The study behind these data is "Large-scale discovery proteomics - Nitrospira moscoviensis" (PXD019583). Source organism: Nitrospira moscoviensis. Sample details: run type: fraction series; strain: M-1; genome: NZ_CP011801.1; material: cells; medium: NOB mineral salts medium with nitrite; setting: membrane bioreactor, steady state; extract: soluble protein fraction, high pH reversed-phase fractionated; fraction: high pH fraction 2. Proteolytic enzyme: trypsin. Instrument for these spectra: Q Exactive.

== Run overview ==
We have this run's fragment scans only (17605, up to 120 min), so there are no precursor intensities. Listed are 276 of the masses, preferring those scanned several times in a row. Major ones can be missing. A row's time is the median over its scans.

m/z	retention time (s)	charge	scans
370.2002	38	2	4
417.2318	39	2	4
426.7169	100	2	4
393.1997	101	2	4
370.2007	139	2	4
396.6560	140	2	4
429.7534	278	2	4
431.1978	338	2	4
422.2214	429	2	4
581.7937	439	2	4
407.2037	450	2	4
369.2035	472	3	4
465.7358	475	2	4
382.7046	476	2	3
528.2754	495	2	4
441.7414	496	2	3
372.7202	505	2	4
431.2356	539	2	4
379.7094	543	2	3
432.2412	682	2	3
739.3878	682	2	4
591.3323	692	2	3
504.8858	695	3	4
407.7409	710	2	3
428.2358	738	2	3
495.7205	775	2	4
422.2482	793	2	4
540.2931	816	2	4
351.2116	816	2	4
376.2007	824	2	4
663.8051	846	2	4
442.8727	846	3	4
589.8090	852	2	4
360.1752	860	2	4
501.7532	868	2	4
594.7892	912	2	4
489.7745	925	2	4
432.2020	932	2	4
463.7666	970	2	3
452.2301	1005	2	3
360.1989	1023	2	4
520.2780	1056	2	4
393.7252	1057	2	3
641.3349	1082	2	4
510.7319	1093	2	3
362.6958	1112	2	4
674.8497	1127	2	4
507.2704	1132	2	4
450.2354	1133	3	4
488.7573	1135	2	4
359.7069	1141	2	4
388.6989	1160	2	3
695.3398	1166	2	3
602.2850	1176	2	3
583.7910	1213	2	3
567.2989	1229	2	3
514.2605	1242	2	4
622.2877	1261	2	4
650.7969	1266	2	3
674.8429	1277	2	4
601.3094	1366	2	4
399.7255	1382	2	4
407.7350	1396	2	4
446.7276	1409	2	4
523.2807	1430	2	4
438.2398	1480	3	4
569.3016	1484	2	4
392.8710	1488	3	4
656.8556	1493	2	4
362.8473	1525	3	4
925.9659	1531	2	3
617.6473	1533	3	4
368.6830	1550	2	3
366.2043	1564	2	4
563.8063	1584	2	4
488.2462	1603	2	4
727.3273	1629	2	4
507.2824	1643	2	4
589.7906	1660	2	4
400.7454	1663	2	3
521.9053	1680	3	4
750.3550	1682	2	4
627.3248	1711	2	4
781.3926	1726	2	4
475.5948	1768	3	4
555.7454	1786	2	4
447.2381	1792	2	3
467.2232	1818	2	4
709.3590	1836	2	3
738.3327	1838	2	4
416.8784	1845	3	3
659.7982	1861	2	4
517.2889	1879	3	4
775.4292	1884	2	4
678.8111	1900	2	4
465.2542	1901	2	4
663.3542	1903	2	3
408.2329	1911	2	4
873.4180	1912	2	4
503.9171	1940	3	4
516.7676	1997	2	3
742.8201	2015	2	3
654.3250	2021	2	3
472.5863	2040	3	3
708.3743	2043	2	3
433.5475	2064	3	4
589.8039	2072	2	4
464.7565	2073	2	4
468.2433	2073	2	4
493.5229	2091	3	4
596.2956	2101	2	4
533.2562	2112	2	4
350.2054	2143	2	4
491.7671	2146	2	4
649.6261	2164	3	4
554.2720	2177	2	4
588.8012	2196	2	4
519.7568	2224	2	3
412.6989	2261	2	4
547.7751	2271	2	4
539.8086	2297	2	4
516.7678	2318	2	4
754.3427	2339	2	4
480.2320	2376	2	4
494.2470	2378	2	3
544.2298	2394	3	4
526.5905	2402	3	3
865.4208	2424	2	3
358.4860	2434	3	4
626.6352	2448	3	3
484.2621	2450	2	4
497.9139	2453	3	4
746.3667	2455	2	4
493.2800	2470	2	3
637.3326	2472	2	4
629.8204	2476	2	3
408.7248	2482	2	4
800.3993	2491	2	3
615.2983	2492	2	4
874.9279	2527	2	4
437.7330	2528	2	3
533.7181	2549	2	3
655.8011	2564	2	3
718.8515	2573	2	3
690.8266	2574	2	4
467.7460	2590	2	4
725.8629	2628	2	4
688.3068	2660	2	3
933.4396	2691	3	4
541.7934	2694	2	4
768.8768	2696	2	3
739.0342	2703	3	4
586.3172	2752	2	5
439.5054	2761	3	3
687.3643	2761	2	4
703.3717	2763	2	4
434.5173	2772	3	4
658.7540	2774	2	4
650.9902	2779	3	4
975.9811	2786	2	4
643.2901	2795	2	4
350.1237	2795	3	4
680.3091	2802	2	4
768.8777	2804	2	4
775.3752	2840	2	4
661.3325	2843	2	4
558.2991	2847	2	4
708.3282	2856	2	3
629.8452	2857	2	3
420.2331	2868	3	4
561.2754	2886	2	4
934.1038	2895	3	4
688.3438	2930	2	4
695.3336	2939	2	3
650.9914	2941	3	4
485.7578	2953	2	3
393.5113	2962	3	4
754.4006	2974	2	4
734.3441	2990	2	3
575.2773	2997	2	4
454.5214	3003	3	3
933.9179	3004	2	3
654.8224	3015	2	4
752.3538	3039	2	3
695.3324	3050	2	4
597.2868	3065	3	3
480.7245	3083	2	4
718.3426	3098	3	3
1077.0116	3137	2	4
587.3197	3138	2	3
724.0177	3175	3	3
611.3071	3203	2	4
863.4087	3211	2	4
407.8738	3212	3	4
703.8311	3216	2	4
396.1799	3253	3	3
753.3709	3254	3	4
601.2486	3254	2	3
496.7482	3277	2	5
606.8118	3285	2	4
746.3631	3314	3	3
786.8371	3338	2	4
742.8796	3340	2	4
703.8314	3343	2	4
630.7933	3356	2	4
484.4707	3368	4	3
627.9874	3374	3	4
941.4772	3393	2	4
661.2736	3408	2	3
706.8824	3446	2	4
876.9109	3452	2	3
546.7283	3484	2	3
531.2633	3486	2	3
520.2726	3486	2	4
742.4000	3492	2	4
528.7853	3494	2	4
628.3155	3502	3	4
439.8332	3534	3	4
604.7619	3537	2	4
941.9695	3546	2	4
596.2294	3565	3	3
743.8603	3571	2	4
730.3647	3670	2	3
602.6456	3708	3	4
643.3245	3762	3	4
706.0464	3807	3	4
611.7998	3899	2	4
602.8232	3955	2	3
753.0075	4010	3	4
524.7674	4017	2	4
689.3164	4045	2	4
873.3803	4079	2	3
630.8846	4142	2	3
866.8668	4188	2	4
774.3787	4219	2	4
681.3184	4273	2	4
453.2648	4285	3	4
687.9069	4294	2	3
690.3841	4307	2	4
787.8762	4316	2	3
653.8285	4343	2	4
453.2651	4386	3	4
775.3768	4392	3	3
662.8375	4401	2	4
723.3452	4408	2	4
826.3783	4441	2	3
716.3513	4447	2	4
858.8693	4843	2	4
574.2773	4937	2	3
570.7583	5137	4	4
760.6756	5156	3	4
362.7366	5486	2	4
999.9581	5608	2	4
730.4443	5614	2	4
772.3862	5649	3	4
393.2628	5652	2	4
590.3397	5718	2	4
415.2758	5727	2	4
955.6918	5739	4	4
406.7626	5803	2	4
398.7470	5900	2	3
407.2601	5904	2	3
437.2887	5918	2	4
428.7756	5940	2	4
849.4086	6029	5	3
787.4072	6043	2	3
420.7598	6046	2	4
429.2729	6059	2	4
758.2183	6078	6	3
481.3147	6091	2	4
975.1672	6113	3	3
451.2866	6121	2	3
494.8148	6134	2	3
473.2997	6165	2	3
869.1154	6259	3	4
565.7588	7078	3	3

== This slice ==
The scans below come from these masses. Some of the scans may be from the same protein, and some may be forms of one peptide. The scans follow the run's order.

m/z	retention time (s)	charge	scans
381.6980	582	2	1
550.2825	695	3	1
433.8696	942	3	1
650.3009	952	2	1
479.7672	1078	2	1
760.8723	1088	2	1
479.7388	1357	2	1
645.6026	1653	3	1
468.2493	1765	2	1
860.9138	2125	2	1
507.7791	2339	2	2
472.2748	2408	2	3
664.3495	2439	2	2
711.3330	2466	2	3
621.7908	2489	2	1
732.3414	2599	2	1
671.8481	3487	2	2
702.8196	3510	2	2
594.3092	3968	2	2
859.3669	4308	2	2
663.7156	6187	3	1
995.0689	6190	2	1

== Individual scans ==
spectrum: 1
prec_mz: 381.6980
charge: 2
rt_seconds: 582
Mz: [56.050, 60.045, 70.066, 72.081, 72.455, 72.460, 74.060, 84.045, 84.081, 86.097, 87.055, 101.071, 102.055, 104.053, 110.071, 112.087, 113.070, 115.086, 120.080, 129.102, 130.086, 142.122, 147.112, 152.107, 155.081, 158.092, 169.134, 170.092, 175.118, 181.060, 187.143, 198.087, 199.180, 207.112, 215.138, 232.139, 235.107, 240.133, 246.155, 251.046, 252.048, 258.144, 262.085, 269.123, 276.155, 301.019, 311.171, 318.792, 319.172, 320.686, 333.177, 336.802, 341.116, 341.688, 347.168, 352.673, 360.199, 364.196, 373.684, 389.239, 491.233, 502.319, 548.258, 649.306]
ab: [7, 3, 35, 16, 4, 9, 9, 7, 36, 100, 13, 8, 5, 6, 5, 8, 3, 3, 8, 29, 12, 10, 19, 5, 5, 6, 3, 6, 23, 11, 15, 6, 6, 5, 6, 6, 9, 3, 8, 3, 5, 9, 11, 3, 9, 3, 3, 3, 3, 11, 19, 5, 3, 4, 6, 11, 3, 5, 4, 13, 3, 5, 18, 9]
Fragment assignments: 74.06 Imm-T; 84.05 Imm-Q-17; 86.10 Imm-L/I; 101.07 Imm-Q; 104.05 Imm-M; 112.09 Imm-R-17; 158.09 y1-17; 175.12 y1; 187.14 a2; 215.14 b2; 232.14 y2; 360.20 y3; 491.23 y4; 548.26 y5; 649.31 y6
Candidate: LTGMQGR
P(correct): 99%

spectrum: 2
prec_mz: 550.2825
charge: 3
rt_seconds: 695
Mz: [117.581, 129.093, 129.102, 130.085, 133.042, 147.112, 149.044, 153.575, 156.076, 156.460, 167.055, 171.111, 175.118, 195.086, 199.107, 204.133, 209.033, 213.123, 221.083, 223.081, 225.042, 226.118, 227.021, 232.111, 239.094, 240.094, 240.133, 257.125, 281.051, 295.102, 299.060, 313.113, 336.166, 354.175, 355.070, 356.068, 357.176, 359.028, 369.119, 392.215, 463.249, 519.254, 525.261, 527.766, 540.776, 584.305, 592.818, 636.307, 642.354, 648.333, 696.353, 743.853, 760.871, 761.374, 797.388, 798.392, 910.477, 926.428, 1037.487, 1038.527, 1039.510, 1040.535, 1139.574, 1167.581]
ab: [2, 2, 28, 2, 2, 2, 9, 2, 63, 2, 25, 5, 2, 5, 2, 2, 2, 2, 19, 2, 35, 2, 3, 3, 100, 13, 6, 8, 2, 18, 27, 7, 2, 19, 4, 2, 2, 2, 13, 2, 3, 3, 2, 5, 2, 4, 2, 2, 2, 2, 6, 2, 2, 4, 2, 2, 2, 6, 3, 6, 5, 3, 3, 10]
Fragment assignments: 156.08 y1; 240.13 b2-18; 257.13 y2; 336.17 y3-18; 354.18 y3; 357.18 int(QDL); 519.25 b9-17^2; 527.77 b9^2; 584.31 b10^2; 648.33 b11^2; 696.35 y12^2; 760.87 y13^2; 761.37 y13^2 M+1; 1037.49 b9-17
Candidate: KETARPQQDLQPTH
P(correct): 99%

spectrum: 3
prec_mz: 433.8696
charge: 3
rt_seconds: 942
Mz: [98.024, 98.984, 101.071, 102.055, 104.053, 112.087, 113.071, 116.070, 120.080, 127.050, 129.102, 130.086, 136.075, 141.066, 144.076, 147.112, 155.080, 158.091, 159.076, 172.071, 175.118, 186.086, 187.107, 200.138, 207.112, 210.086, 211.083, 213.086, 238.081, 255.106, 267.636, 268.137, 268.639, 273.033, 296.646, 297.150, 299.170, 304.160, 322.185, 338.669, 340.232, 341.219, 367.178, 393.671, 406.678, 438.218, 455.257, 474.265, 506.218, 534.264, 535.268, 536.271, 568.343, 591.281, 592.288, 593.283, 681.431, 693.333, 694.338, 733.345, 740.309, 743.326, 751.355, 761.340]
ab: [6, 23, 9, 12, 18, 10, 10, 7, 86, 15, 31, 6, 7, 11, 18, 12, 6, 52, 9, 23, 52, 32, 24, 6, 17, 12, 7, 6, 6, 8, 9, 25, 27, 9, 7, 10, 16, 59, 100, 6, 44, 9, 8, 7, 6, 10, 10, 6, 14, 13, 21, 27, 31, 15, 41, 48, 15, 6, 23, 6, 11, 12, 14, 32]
Fragment assignments: 101.07 Imm-Q; 102.06 Imm-E; 104.05 Imm-M; 112.09 Imm-R-17; 120.08 Imm-F; 158.09 y1-17; 175.12 y1; 304.16 y2; 506.22 y4; 740.31 y6
Candidate: MKQTAFSSDER
P(correct): 90%

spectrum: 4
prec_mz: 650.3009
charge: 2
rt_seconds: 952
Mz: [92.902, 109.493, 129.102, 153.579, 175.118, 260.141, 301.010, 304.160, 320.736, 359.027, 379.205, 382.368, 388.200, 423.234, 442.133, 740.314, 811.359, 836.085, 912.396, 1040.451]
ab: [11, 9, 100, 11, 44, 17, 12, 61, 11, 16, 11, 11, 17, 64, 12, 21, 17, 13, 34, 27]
Same neutral mass as scan 3, in a different charge state and at about the same time. The peaks in common include that scan's y1, y2 and y6.
Fragment assignments: 175.12 y1; 260.14 b2; 304.16 y2; 388.20 b3; 740.31 y6; 811.36 y7; 912.40 y8; 1040.45 y9
Candidate: MKQTAFSSDER
P(correct): 99%

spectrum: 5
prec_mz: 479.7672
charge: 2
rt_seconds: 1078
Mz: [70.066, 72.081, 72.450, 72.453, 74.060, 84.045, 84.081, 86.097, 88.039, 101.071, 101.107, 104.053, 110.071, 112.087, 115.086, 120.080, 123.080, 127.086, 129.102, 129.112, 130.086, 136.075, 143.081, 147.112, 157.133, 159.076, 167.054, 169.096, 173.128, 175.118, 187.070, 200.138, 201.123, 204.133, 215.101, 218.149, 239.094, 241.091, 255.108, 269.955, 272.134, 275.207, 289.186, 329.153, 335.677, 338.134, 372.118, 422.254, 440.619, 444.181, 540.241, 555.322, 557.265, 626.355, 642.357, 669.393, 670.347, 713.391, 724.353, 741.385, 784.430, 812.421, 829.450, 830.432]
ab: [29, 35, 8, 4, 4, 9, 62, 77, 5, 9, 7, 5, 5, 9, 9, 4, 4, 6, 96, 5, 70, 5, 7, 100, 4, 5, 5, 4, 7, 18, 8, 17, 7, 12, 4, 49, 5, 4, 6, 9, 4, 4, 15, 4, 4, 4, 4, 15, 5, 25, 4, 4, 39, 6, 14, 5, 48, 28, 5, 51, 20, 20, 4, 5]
Fragment assignments: 84.08 Imm-K-17; 86.10 Imm-L/I; 88.04 a1; 101.11 Imm-K; 112.09 Imm-R-17; 115.09 int(AA-28); 129.10 y1-18; 129.11 Imm-R; 130.09 y1-17; 143.08 int(AA); 147.11 y1; 200.14 y2-18; 201.12 y2-17; 218.15 y2; 255.11 b2-17; 272.13 b2; 289.19 y3; 329.15 b3; 335.68 b6^2; 422.25 y8^2; 444.18 b4; 540.24 b5-17; 557.27 b5; 642.36 a6; 669.39 y7-18; 670.35 b6; 713.39 a7; 724.35 b7-17; 741.39 b7; 784.43 a8; 812.42 b8
Candidate: DRGDLLAAK
P(correct): 99%

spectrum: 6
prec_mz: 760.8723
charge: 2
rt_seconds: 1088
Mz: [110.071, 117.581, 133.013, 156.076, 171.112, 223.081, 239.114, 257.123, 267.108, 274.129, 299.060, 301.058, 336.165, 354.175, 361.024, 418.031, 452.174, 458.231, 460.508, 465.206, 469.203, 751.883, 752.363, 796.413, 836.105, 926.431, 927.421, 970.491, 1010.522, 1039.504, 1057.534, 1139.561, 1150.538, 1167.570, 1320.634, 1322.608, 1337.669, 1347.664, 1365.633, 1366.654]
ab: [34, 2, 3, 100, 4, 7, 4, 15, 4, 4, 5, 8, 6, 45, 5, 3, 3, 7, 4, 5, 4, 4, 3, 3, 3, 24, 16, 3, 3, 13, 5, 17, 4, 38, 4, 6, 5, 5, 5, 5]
Against scan 2, the neutral mass is about 128.10 Da lighter. Shared peaks include that scan's y1, y2 and y3.
Fragment assignments: 110.07 Imm-H; 156.08 y1; 239.11 y2-18; 257.12 y2; 336.17 y3-18; 354.18 y3; 458.23 b4; 465.21 y4-17; 469.20 int(PQQD); 752.36 precursor-17^2; 926.43 b8; 1039.50 b9; 1150.54 b10-17; 1167.57 b10; 1347.66 b12-18
Candidate: ETARPQQDLQPTH
P(correct): 99%

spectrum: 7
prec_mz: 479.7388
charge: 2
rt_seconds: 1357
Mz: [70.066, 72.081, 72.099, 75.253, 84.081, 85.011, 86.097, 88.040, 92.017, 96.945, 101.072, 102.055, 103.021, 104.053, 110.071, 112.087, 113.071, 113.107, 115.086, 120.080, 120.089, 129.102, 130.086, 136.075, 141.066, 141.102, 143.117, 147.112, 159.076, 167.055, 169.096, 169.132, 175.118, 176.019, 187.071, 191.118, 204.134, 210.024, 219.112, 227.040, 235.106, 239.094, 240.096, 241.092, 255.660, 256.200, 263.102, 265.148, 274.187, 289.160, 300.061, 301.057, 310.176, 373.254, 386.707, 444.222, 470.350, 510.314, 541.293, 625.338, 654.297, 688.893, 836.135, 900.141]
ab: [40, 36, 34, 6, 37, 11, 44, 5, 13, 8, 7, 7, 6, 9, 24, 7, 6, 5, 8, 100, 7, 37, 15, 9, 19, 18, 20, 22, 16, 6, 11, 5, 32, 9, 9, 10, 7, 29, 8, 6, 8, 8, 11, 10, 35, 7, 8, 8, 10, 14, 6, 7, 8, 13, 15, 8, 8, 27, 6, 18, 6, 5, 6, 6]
Fragment assignments: 72.08 Imm-V; 88.04 Imm-D; 110.07 Imm-H; 112.09 Imm-R-17; 120.08 Imm-F; 159.08 a2; 175.12 y1; 187.07 b2; 255.66 y4^2; 274.19 y2; 373.25 y3; 386.71 y6^2; 444.22 y7^2; 510.31 y4; 625.34 y5
Candidate: ADFDHVVR
P(correct): 99%

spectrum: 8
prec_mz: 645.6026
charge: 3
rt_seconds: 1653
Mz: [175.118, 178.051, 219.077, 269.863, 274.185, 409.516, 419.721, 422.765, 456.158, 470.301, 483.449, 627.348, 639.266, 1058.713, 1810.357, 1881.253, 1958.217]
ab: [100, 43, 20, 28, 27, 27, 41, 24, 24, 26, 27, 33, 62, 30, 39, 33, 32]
Fragment assignments: none
Candidate: no reliable match

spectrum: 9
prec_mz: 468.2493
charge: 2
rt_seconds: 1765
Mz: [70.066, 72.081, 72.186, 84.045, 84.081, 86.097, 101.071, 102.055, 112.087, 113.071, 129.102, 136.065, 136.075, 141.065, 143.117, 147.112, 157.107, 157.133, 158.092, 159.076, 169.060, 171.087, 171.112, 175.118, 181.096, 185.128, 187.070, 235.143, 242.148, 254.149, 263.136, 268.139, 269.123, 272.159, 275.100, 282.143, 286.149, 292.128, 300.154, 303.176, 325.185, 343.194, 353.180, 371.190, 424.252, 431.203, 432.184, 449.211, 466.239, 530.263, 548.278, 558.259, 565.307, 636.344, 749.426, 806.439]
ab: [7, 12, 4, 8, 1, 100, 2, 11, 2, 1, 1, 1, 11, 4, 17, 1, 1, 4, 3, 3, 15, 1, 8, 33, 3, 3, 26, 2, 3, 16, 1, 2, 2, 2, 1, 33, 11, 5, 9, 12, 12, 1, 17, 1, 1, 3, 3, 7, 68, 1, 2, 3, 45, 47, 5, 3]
Fragment assignments: 72.08 Imm-V; 84.05 Imm-E-18; 86.10 Imm-L/I; 101.07 Imm-Q; 102.06 a1; 112.09 Imm-R-17; 136.08 Imm-Y; 143.12 int(GL-28); 157.11 y1-18; 157.13 int(LA-28); 158.09 y1-17; 159.08 a2; 169.06 b2-18; 171.11 int(GL); 175.12 y1; 185.13 int(LA); 187.07 b2; 235.14 int(VY-28); 242.15 int(GLA); 263.14 int(VY); 272.16 a3; 282.14 b3-18; 286.15 y2-17; 292.13 int(YQ); 300.15 b3; 303.18 y2; 343.19 a4; 353.18 b4-18; 371.19 b4; 449.21 y3-17; 466.24 y3; 548.28 y4-17; 565.31 y4; 636.34 y5; 749.43 y6
Candidate: EGLAVYQR
P(correct): 99%

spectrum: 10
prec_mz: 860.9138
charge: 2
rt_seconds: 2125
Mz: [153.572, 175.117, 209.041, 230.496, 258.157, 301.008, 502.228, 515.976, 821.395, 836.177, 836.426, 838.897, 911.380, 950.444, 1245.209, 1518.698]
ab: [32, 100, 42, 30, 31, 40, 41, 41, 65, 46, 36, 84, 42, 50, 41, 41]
Fragment assignments: 175.12 y1; 258.16 b2; 502.23 b4; 821.40 y8; 950.44 y9
Candidate: TRDEGIVEGTTQGMAR
P(correct): 90%

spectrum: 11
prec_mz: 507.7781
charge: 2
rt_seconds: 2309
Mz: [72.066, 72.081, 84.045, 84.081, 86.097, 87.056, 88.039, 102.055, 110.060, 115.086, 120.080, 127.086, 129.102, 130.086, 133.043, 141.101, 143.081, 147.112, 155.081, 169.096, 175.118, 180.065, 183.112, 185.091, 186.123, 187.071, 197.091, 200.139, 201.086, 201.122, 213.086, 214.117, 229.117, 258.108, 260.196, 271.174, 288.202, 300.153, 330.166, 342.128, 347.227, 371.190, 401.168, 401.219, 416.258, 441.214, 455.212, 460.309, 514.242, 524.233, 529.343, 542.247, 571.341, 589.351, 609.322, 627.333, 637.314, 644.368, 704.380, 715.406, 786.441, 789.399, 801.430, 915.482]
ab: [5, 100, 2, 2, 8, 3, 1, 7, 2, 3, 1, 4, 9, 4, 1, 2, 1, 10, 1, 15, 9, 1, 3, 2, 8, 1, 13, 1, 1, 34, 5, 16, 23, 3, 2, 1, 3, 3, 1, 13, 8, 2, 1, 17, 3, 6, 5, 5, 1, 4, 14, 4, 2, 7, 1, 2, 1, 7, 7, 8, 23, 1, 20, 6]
Fragment assignments: 72.08 Imm-V; 84.05 Imm-E-18; 86.10 Imm-L/I; 88.04 Imm-D; 102.06 Imm-E; 115.09 int(AA-28); 143.08 int(AA); 175.12 y1; 187.07 int(AD); 201.09 int(EA); 201.12 a2; 229.12 b2; 258.11 int(AAD); 271.17 y2-17; 288.20 y2; 300.15 b3; 371.19 b4; 416.26 y3; 529.34 y4; 644.37 y5; 715.41 y6; 786.44 y7; 915.48 y8
Candidate: VEAADLQLR
P(correct): 99%

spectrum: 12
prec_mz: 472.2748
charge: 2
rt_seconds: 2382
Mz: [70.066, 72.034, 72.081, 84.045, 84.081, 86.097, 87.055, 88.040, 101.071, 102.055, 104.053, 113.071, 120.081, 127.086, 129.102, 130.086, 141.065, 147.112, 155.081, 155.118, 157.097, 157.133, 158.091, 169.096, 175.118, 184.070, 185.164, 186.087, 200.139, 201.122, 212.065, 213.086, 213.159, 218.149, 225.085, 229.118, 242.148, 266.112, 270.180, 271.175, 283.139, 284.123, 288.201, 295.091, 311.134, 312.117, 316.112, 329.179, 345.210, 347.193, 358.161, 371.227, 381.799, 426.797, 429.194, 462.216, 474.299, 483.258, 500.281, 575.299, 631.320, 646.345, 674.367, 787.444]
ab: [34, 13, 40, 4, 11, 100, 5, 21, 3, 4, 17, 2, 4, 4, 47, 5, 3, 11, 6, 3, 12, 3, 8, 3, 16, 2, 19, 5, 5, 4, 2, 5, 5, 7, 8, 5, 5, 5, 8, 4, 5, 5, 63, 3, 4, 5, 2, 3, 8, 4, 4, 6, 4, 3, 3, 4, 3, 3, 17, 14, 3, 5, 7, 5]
Fragment assignments: 72.08 Imm-V; 84.05 Imm-E-18; 84.08 Imm-K-17; 86.10 Imm-L/I; 88.04 Imm-D; 102.06 Imm-E; 129.10 a2; 130.09 y1-17; 147.11 y1; 157.10 b2; 185.16 int(VL-28); 200.14 y2-18; 201.12 y2-17; 213.16 int(VL); 218.15 y2; 229.12 int(LD); 270.18 b3; 316.11 int(DEA); 329.18 y3-18; 347.19 y3; 358.16 int(LDE); 429.19 int(LDEA); 462.22 y4; 575.30 y5; 674.37 y6; 787.44 y7
Candidate: GVLVLDEAK
P(correct): 99%

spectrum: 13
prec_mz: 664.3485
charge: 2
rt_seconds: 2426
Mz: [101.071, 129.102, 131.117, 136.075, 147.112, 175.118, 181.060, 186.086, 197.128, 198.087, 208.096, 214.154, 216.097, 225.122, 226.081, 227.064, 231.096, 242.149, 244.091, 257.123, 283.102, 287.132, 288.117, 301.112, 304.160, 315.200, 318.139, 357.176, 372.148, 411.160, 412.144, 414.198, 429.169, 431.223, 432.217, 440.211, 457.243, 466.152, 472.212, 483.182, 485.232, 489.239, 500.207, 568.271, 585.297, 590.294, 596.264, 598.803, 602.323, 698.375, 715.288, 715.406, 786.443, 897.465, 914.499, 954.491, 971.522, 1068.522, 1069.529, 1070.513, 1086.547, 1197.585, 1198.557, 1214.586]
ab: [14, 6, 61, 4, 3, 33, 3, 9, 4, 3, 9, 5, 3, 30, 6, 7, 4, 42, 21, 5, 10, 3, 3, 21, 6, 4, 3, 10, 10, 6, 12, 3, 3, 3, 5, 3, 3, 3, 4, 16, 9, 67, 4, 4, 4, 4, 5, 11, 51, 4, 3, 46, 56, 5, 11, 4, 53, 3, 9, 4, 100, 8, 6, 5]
Fragment assignments: 101.07 Imm-Q; 175.12 y1; 186.09 int(GQ); 214.15 a2; 216.10 int(QD-28); 225.12 b2-17; 242.15 b2; 244.09 int(QD); 257.12 int(GQA); 287.13 y2-17; 301.11 int(QDG); 304.16 y2; 357.18 b3; 372.15 int(DGQA); 414.20 b4; 429.17 int(QDGQ); 432.22 y3; 472.21 y4-17; 489.24 y4; 585.30 y5-17; 596.26 b6-17; 598.80 y11-18^2; 602.32 y5; 698.38 y6-17; 715.41 y6; 786.44 y7; 914.50 y8; 954.49 y9-17; 971.52 y9; 1069.53 y10-17; 1086.55 y10; 1197.59 y11-17
Candidate: IQDGQALLGQER
P(correct): 99%

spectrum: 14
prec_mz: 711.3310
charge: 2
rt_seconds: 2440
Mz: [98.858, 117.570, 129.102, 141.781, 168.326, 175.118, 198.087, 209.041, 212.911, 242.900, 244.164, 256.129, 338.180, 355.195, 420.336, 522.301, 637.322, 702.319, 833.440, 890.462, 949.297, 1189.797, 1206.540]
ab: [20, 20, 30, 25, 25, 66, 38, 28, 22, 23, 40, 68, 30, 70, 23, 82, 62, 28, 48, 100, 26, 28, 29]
Fragment assignments: 175.12 y1; 198.09 b2-18; 338.18 y2; 522.30 y4; 637.32 y5; 702.32 precursor-18^2; 833.44 y7; 890.46 y8
Candidate: QSGSGDGPVDAIYR
P(correct): 90%

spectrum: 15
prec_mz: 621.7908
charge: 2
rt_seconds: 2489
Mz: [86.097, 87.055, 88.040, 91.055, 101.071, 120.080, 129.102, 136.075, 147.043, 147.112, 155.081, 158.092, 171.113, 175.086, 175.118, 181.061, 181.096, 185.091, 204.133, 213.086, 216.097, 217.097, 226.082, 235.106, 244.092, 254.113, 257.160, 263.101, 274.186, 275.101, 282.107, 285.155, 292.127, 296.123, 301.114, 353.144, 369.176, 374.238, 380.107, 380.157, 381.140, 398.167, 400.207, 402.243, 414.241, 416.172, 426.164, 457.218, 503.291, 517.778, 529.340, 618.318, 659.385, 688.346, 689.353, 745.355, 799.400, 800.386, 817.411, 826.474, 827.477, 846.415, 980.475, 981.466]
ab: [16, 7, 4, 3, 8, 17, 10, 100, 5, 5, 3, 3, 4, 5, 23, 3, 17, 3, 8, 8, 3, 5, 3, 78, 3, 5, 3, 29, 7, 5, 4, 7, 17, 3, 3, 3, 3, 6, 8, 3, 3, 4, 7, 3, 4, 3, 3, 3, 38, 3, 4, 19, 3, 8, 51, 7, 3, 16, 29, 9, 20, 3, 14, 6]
Fragment assignments: 88.04 a1; 101.07 Imm-Q; 120.08 Imm-F; 136.08 Imm-Y; 158.09 y1-17; 175.12 y1; 235.11 a2; 257.16 y2-17; 263.10 b2; 274.19 y2; 292.13 int(YQ); 398.17 a3; 400.21 y7-18^2; 402.24 y3; 416.17 int(QADT); 426.16 b3; 503.29 y4; 618.32 y5; 689.35 y6; 799.40 y7-18; 800.39 y7-17; 817.41 y7; 980.48 y8
Candidate: DFYQADTQVR
P(correct): 99%

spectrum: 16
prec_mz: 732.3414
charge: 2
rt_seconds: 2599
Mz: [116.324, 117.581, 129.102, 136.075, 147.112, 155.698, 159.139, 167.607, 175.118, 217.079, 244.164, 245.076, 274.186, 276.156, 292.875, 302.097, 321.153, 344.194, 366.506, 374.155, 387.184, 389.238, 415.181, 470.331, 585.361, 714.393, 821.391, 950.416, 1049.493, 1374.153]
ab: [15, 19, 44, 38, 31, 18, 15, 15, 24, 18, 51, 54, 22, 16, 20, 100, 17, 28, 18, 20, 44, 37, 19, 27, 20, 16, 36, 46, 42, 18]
Against scan 10, the neutral mass is about 257.14 Da lighter. The peaks in common include that scan's y1 and y8. Moved by the same mass: that scan's b4 to 245.08 (b2 here).
Fragment assignments: 175.12 y1; 217.08 a2; 245.08 b2; 302.10 b3; 387.18 a4; 415.18 b4; 821.39 y8; 1049.49 y10
Candidate: DEGIVEGTTQGMAR
P(correct): 90%

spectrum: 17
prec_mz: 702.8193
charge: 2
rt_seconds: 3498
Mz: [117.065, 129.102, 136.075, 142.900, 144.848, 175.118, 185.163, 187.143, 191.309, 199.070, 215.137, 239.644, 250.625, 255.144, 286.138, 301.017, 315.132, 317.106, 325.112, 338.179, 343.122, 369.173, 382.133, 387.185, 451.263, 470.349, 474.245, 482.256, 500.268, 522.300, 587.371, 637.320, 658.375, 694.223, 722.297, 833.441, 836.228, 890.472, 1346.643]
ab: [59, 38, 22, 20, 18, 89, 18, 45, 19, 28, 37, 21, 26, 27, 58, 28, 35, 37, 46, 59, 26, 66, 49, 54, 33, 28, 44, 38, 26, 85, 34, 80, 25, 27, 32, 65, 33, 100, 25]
Relative to scan 14, the neutral mass is about 17.02 Da lighter. Shared peaks include that scan's y1, y2, y4, y5, y7 and y8.
Fragment assignments: 136.08 Imm-Y; 175.12 y1; 199.07 b2; 286.14 int(VDA); 317.11 int(GSGD); 325.11 b4-18; 338.18 y2; 343.12 b4; 369.17 int(DGPV); 382.13 b5-18; 451.26 y3; 522.30 y4; 637.32 y5; 833.44 y7; 890.47 y8
Candidate: [Gln->pyro-Glu]-QSGSGDGPVDAIYR
P(correct): 99%

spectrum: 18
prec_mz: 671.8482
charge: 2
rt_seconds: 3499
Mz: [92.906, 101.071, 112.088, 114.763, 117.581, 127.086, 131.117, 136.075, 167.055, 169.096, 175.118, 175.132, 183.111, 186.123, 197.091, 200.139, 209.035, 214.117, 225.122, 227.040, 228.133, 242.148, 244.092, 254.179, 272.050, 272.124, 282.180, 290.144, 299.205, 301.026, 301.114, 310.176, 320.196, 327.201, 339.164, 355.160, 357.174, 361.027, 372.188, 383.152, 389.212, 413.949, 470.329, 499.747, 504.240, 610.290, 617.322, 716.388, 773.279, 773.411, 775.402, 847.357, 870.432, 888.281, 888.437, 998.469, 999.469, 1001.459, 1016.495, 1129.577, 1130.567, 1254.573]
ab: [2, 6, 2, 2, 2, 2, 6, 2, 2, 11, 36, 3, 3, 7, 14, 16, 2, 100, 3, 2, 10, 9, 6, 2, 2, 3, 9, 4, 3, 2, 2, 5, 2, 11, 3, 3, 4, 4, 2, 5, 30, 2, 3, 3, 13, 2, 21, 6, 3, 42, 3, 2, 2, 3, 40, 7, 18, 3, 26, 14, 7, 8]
Fragment assignments: 101.07 Imm-Q; 112.09 Imm-R-17; 175.12 y1; 186.12 a2; 197.09 b2-17; 200.14 int(NI-28); 214.12 b2; 228.13 int(NI); 242.15 int(IQ); 244.09 int(QD); 272.12 int(DGV); 290.14 y2; 299.21 a3; 301.11 int(QDG); 310.18 b3-17; 327.20 b3; 357.17 int(IQD); 372.19 y3-17; 389.21 y3; 499.75 y9-18^2; 504.24 y4; 617.32 y5; 716.39 y6; 773.41 y7; 870.43 y8-18; 888.44 y8; 999.47 y9-17; 1016.50 y9; 1129.58 y10
Candidate: VNIQDGVLDVDR
P(correct): 99%

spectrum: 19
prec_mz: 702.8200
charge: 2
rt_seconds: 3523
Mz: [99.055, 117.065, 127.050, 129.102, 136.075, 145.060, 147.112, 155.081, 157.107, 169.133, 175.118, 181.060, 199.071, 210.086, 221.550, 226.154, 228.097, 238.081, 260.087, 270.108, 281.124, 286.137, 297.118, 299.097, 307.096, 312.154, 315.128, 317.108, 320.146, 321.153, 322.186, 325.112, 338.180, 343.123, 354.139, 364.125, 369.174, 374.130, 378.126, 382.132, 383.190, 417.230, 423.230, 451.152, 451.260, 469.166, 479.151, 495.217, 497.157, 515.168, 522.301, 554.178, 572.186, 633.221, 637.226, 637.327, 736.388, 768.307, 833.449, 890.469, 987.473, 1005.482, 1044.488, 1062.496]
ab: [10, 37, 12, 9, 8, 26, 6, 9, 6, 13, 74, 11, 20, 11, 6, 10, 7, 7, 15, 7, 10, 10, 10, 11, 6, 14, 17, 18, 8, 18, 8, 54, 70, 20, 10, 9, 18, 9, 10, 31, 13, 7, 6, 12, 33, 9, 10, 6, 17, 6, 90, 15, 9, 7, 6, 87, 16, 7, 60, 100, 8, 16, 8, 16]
The same precursor as scan 17 and at about the same time. Recurring here: that scan's b4, y1, y2, y3, y4, y5, y7 and y8.
Fragment assignments: 117.07 int(SG-28); 127.05 int(SG-18); 136.08 Imm-Y; 145.06 int(SG); 155.08 int(GP); 157.11 y1-18; 175.12 y1; 181.06 b2-18; 199.07 b2; 228.10 a3; 238.08 b3-18; 260.09 int(SGD); 270.11 int(DGP); 286.14 int(VDA); 312.15 int(PVD); 315.13 a4; 317.11 int(GSGD); 321.15 y2-17; 325.11 b4-18; 338.18 y2; 343.12 b4; 369.17 int(DGPV); 382.13 b5-18; 383.19 int(PVDA); 417.23 y7^2; 451.26 y3; 497.16 b6-18; 515.17 b6; 522.30 y4; 554.18 b7-18; 572.19 b7; 637.33 y5; 736.39 y6; 768.31 b9; 833.45 y7; 890.47 y8; 987.47 y9-18
Candidate: [Gln->pyro-Glu]-QSGSGDGPVDAIYR
P(correct): 99%

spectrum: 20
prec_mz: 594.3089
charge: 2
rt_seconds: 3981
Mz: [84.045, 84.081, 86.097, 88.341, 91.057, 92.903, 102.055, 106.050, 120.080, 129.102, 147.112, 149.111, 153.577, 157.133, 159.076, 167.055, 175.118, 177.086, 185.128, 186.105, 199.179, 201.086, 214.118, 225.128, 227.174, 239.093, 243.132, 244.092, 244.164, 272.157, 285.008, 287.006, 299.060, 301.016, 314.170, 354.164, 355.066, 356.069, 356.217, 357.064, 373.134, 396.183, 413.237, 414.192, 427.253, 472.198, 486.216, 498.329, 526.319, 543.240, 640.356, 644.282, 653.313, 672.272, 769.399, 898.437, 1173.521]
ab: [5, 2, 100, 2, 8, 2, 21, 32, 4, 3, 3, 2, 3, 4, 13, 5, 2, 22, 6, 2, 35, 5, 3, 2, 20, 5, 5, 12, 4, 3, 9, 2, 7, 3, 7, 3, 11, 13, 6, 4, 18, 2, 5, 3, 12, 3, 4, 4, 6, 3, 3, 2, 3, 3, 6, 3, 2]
Fragment assignments: 84.05 Imm-E-18; 86.10 Imm-L/I; 102.06 Imm-E; 106.05 y1; 157.13 int(LA-28); 159.08 y2-18; 177.09 y2; 185.13 int(LA); 199.18 a2; 201.09 int(EA); 214.12 int(VN); 227.17 b2; 243.13 int(LE); 244.09 int(NE); 272.16 y3-18; 314.17 int(LEA); 356.22 b3; 373.13 int(NEE); 413.24 int(LEAV); 427.25 b4; 472.20 int(VNEE); 486.22 int(NEEL); 498.33 a5; 526.32 b5; 640.36 b6; 644.28 y6-18; 769.40 b7; 898.44 b8
Candidate: LLEAVNEELAS
P(correct): 99%

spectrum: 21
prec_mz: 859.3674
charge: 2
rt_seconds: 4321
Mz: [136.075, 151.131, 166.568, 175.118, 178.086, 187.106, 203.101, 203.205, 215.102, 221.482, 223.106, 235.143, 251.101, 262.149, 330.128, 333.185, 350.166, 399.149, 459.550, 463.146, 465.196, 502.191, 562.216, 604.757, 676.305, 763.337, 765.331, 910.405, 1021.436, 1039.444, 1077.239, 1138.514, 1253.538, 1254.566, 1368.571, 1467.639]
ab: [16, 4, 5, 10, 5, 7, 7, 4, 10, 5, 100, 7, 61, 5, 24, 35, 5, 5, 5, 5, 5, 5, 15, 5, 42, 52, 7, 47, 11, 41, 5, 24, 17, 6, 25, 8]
Fragment assignments: 136.08 Imm-Y; 175.12 y1; 187.11 int(VD-28); 215.10 int(VD); 223.11 a2; 251.10 b2; 262.15 y2; 330.13 int(VDD); 333.19 y3; 350.17 b3; 465.20 b4; 502.19 int(PMDAS); 562.22 b5-18; 676.31 y6; 763.34 y7; 910.41 y8; 1021.44 y9-18; 1039.44 y9; 1138.51 y10; 1253.54 y11; 1368.57 y12; 1467.64 y13
Candidate: SYVDDVEFSPMDASR
P(correct): 99%

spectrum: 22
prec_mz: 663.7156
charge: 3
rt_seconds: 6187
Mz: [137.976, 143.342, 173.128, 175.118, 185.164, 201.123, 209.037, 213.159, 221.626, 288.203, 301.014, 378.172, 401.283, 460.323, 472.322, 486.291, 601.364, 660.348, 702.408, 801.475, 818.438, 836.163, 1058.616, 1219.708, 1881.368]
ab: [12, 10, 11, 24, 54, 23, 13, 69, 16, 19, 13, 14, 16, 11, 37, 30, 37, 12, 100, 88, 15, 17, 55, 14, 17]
Fragment assignments: 173.13 int(VT-28); 175.12 y1; 185.16 a2; 201.12 int(VT); 213.16 b2; 288.20 y2; 401.28 y3; 472.32 y4; 601.36 y5; 702.41 y6; 801.48 y7; 818.44 b9; 1058.62 y10
Candidate: VLVTGGAGYIGSIVTEALLR
P(correct): 99%

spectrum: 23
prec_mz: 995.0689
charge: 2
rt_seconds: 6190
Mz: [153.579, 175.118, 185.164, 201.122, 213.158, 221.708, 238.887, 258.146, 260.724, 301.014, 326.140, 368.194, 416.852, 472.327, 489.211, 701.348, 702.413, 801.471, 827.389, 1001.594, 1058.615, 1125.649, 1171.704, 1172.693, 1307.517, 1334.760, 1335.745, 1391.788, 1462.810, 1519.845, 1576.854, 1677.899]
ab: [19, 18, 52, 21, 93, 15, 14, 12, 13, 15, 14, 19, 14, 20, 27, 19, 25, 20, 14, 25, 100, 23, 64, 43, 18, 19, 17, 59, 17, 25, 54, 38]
The same neutral mass as scan 22, at another charge and at about the same time. Recurring here: scan 22's b2, y1, y4, y6, y7 and y10.
Fragment assignments: 175.12 y1; 185.16 a2; 201.12 int(VT); 213.16 b2; 258.15 int(VTG); 472.33 y4; 702.41 y6; 801.47 y7; 1001.59 y9; 1058.62 y10; 1171.70 y11; 1334.76 y12; 1391.79 y13; 1462.81 y14; 1519.85 y15; 1576.85 y16; 1677.90 y17
Candidate: VLVTGGAGYIGSIVTEALLR
P(correct): 99%

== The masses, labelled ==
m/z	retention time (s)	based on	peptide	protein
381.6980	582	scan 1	LTGMQGR	YhdP central domain-containing protein (A0A0K2GFA7)
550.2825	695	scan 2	KETARPQQDLQPTH	thrS
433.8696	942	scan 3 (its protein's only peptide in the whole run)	MKQTAFSSDER	focA (rests on one peptide)
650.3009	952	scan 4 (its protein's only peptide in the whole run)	MKQTAFSSDER	focA (rests on one peptide)
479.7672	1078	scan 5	DRGDLLAAK	thrS
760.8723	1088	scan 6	ETARPQQDLQPTH	thrS
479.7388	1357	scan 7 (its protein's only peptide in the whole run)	ADFDHVVR	Putative ATP-dependent DNA helicase Lhr (A0A0K2G950) (rests on one peptide)
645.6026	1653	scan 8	no label	-
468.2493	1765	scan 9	EGLAVYQR	Response regulator, CheY like (A0A0K2GDA1)
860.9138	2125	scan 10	TRDEGIVEGTTQGMAR	Cell shape-determining protein MreC (A0A0K2G8W5)
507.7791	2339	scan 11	VEAADLQLR	YhdP central domain-containing protein (A0A0K2GFA7)
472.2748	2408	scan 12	GVLVLDEAK	YhdP central domain-containing protein (A0A0K2GFA7)
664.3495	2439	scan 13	IQDGQALLGQER	YhdP central domain-containing protein (A0A0K2GFA7)
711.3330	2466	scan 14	QSGSGDGPVDAIYR	leuA
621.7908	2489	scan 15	DFYQADTQVR	leuA
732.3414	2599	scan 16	DEGIVEGTTQGMAR	Cell shape-determining protein MreC (A0A0K2G8W5)
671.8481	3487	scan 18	VNIQDGVLDVDR	YhdP central domain-containing protein (A0A0K2GFA7)
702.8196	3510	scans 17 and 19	[Gln->pyro-Glu]-QSGSGDGPVDAIYR	leuA
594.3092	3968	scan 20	LLEAVNEELAS	Response regulator, CheY like (A0A0K2GDA1)
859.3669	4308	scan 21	SYVDDVEFSPMDASR	leuA
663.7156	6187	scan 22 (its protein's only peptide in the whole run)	VLVTGGAGYIGSIVTEALLR	galE (rests on one peptide)
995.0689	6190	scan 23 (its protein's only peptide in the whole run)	VLVTGGAGYIGSIVTEALLR	galE (rests on one peptide)

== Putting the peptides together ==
- Scans 1, 11, 12, 13 and 18: 5 peptides of YhdP central domain-containing protein (NITMOv2_3250, A0A0K2GFA7). These scans cover residues 241-249, 380-391, 517-523, 608-616 and 841-852 of its 1119 residues.
- Scans 2, 5 and 6: 3 peptides of Threonine--tRNA ligase (thrS, A0A0K2G831). These scans cover residues 30-38 and 630-643 of its 643 residues.
- Scans 9 and 20: 2 peptides of Response regulator, CheY like (NITMOv2_2436, A0A0K2GDA1). These scans cover residues 36-43 and 110-120 of its 120 residues.
- Scans 10 and 16: 2 peptides of Cell shape-determining protein MreC (NITMOv2_0869, A0A0K2G8W5). These scans cover residues 191-206 of its 292 residues.
- Scans 14, 15, 17, 19 and 21: 3 peptides of 2-isopropylmalate synthase (leuA, A0A0K2G8K3). These scans cover residues 131-145, 253-262 and 420-433 of its 514 residues.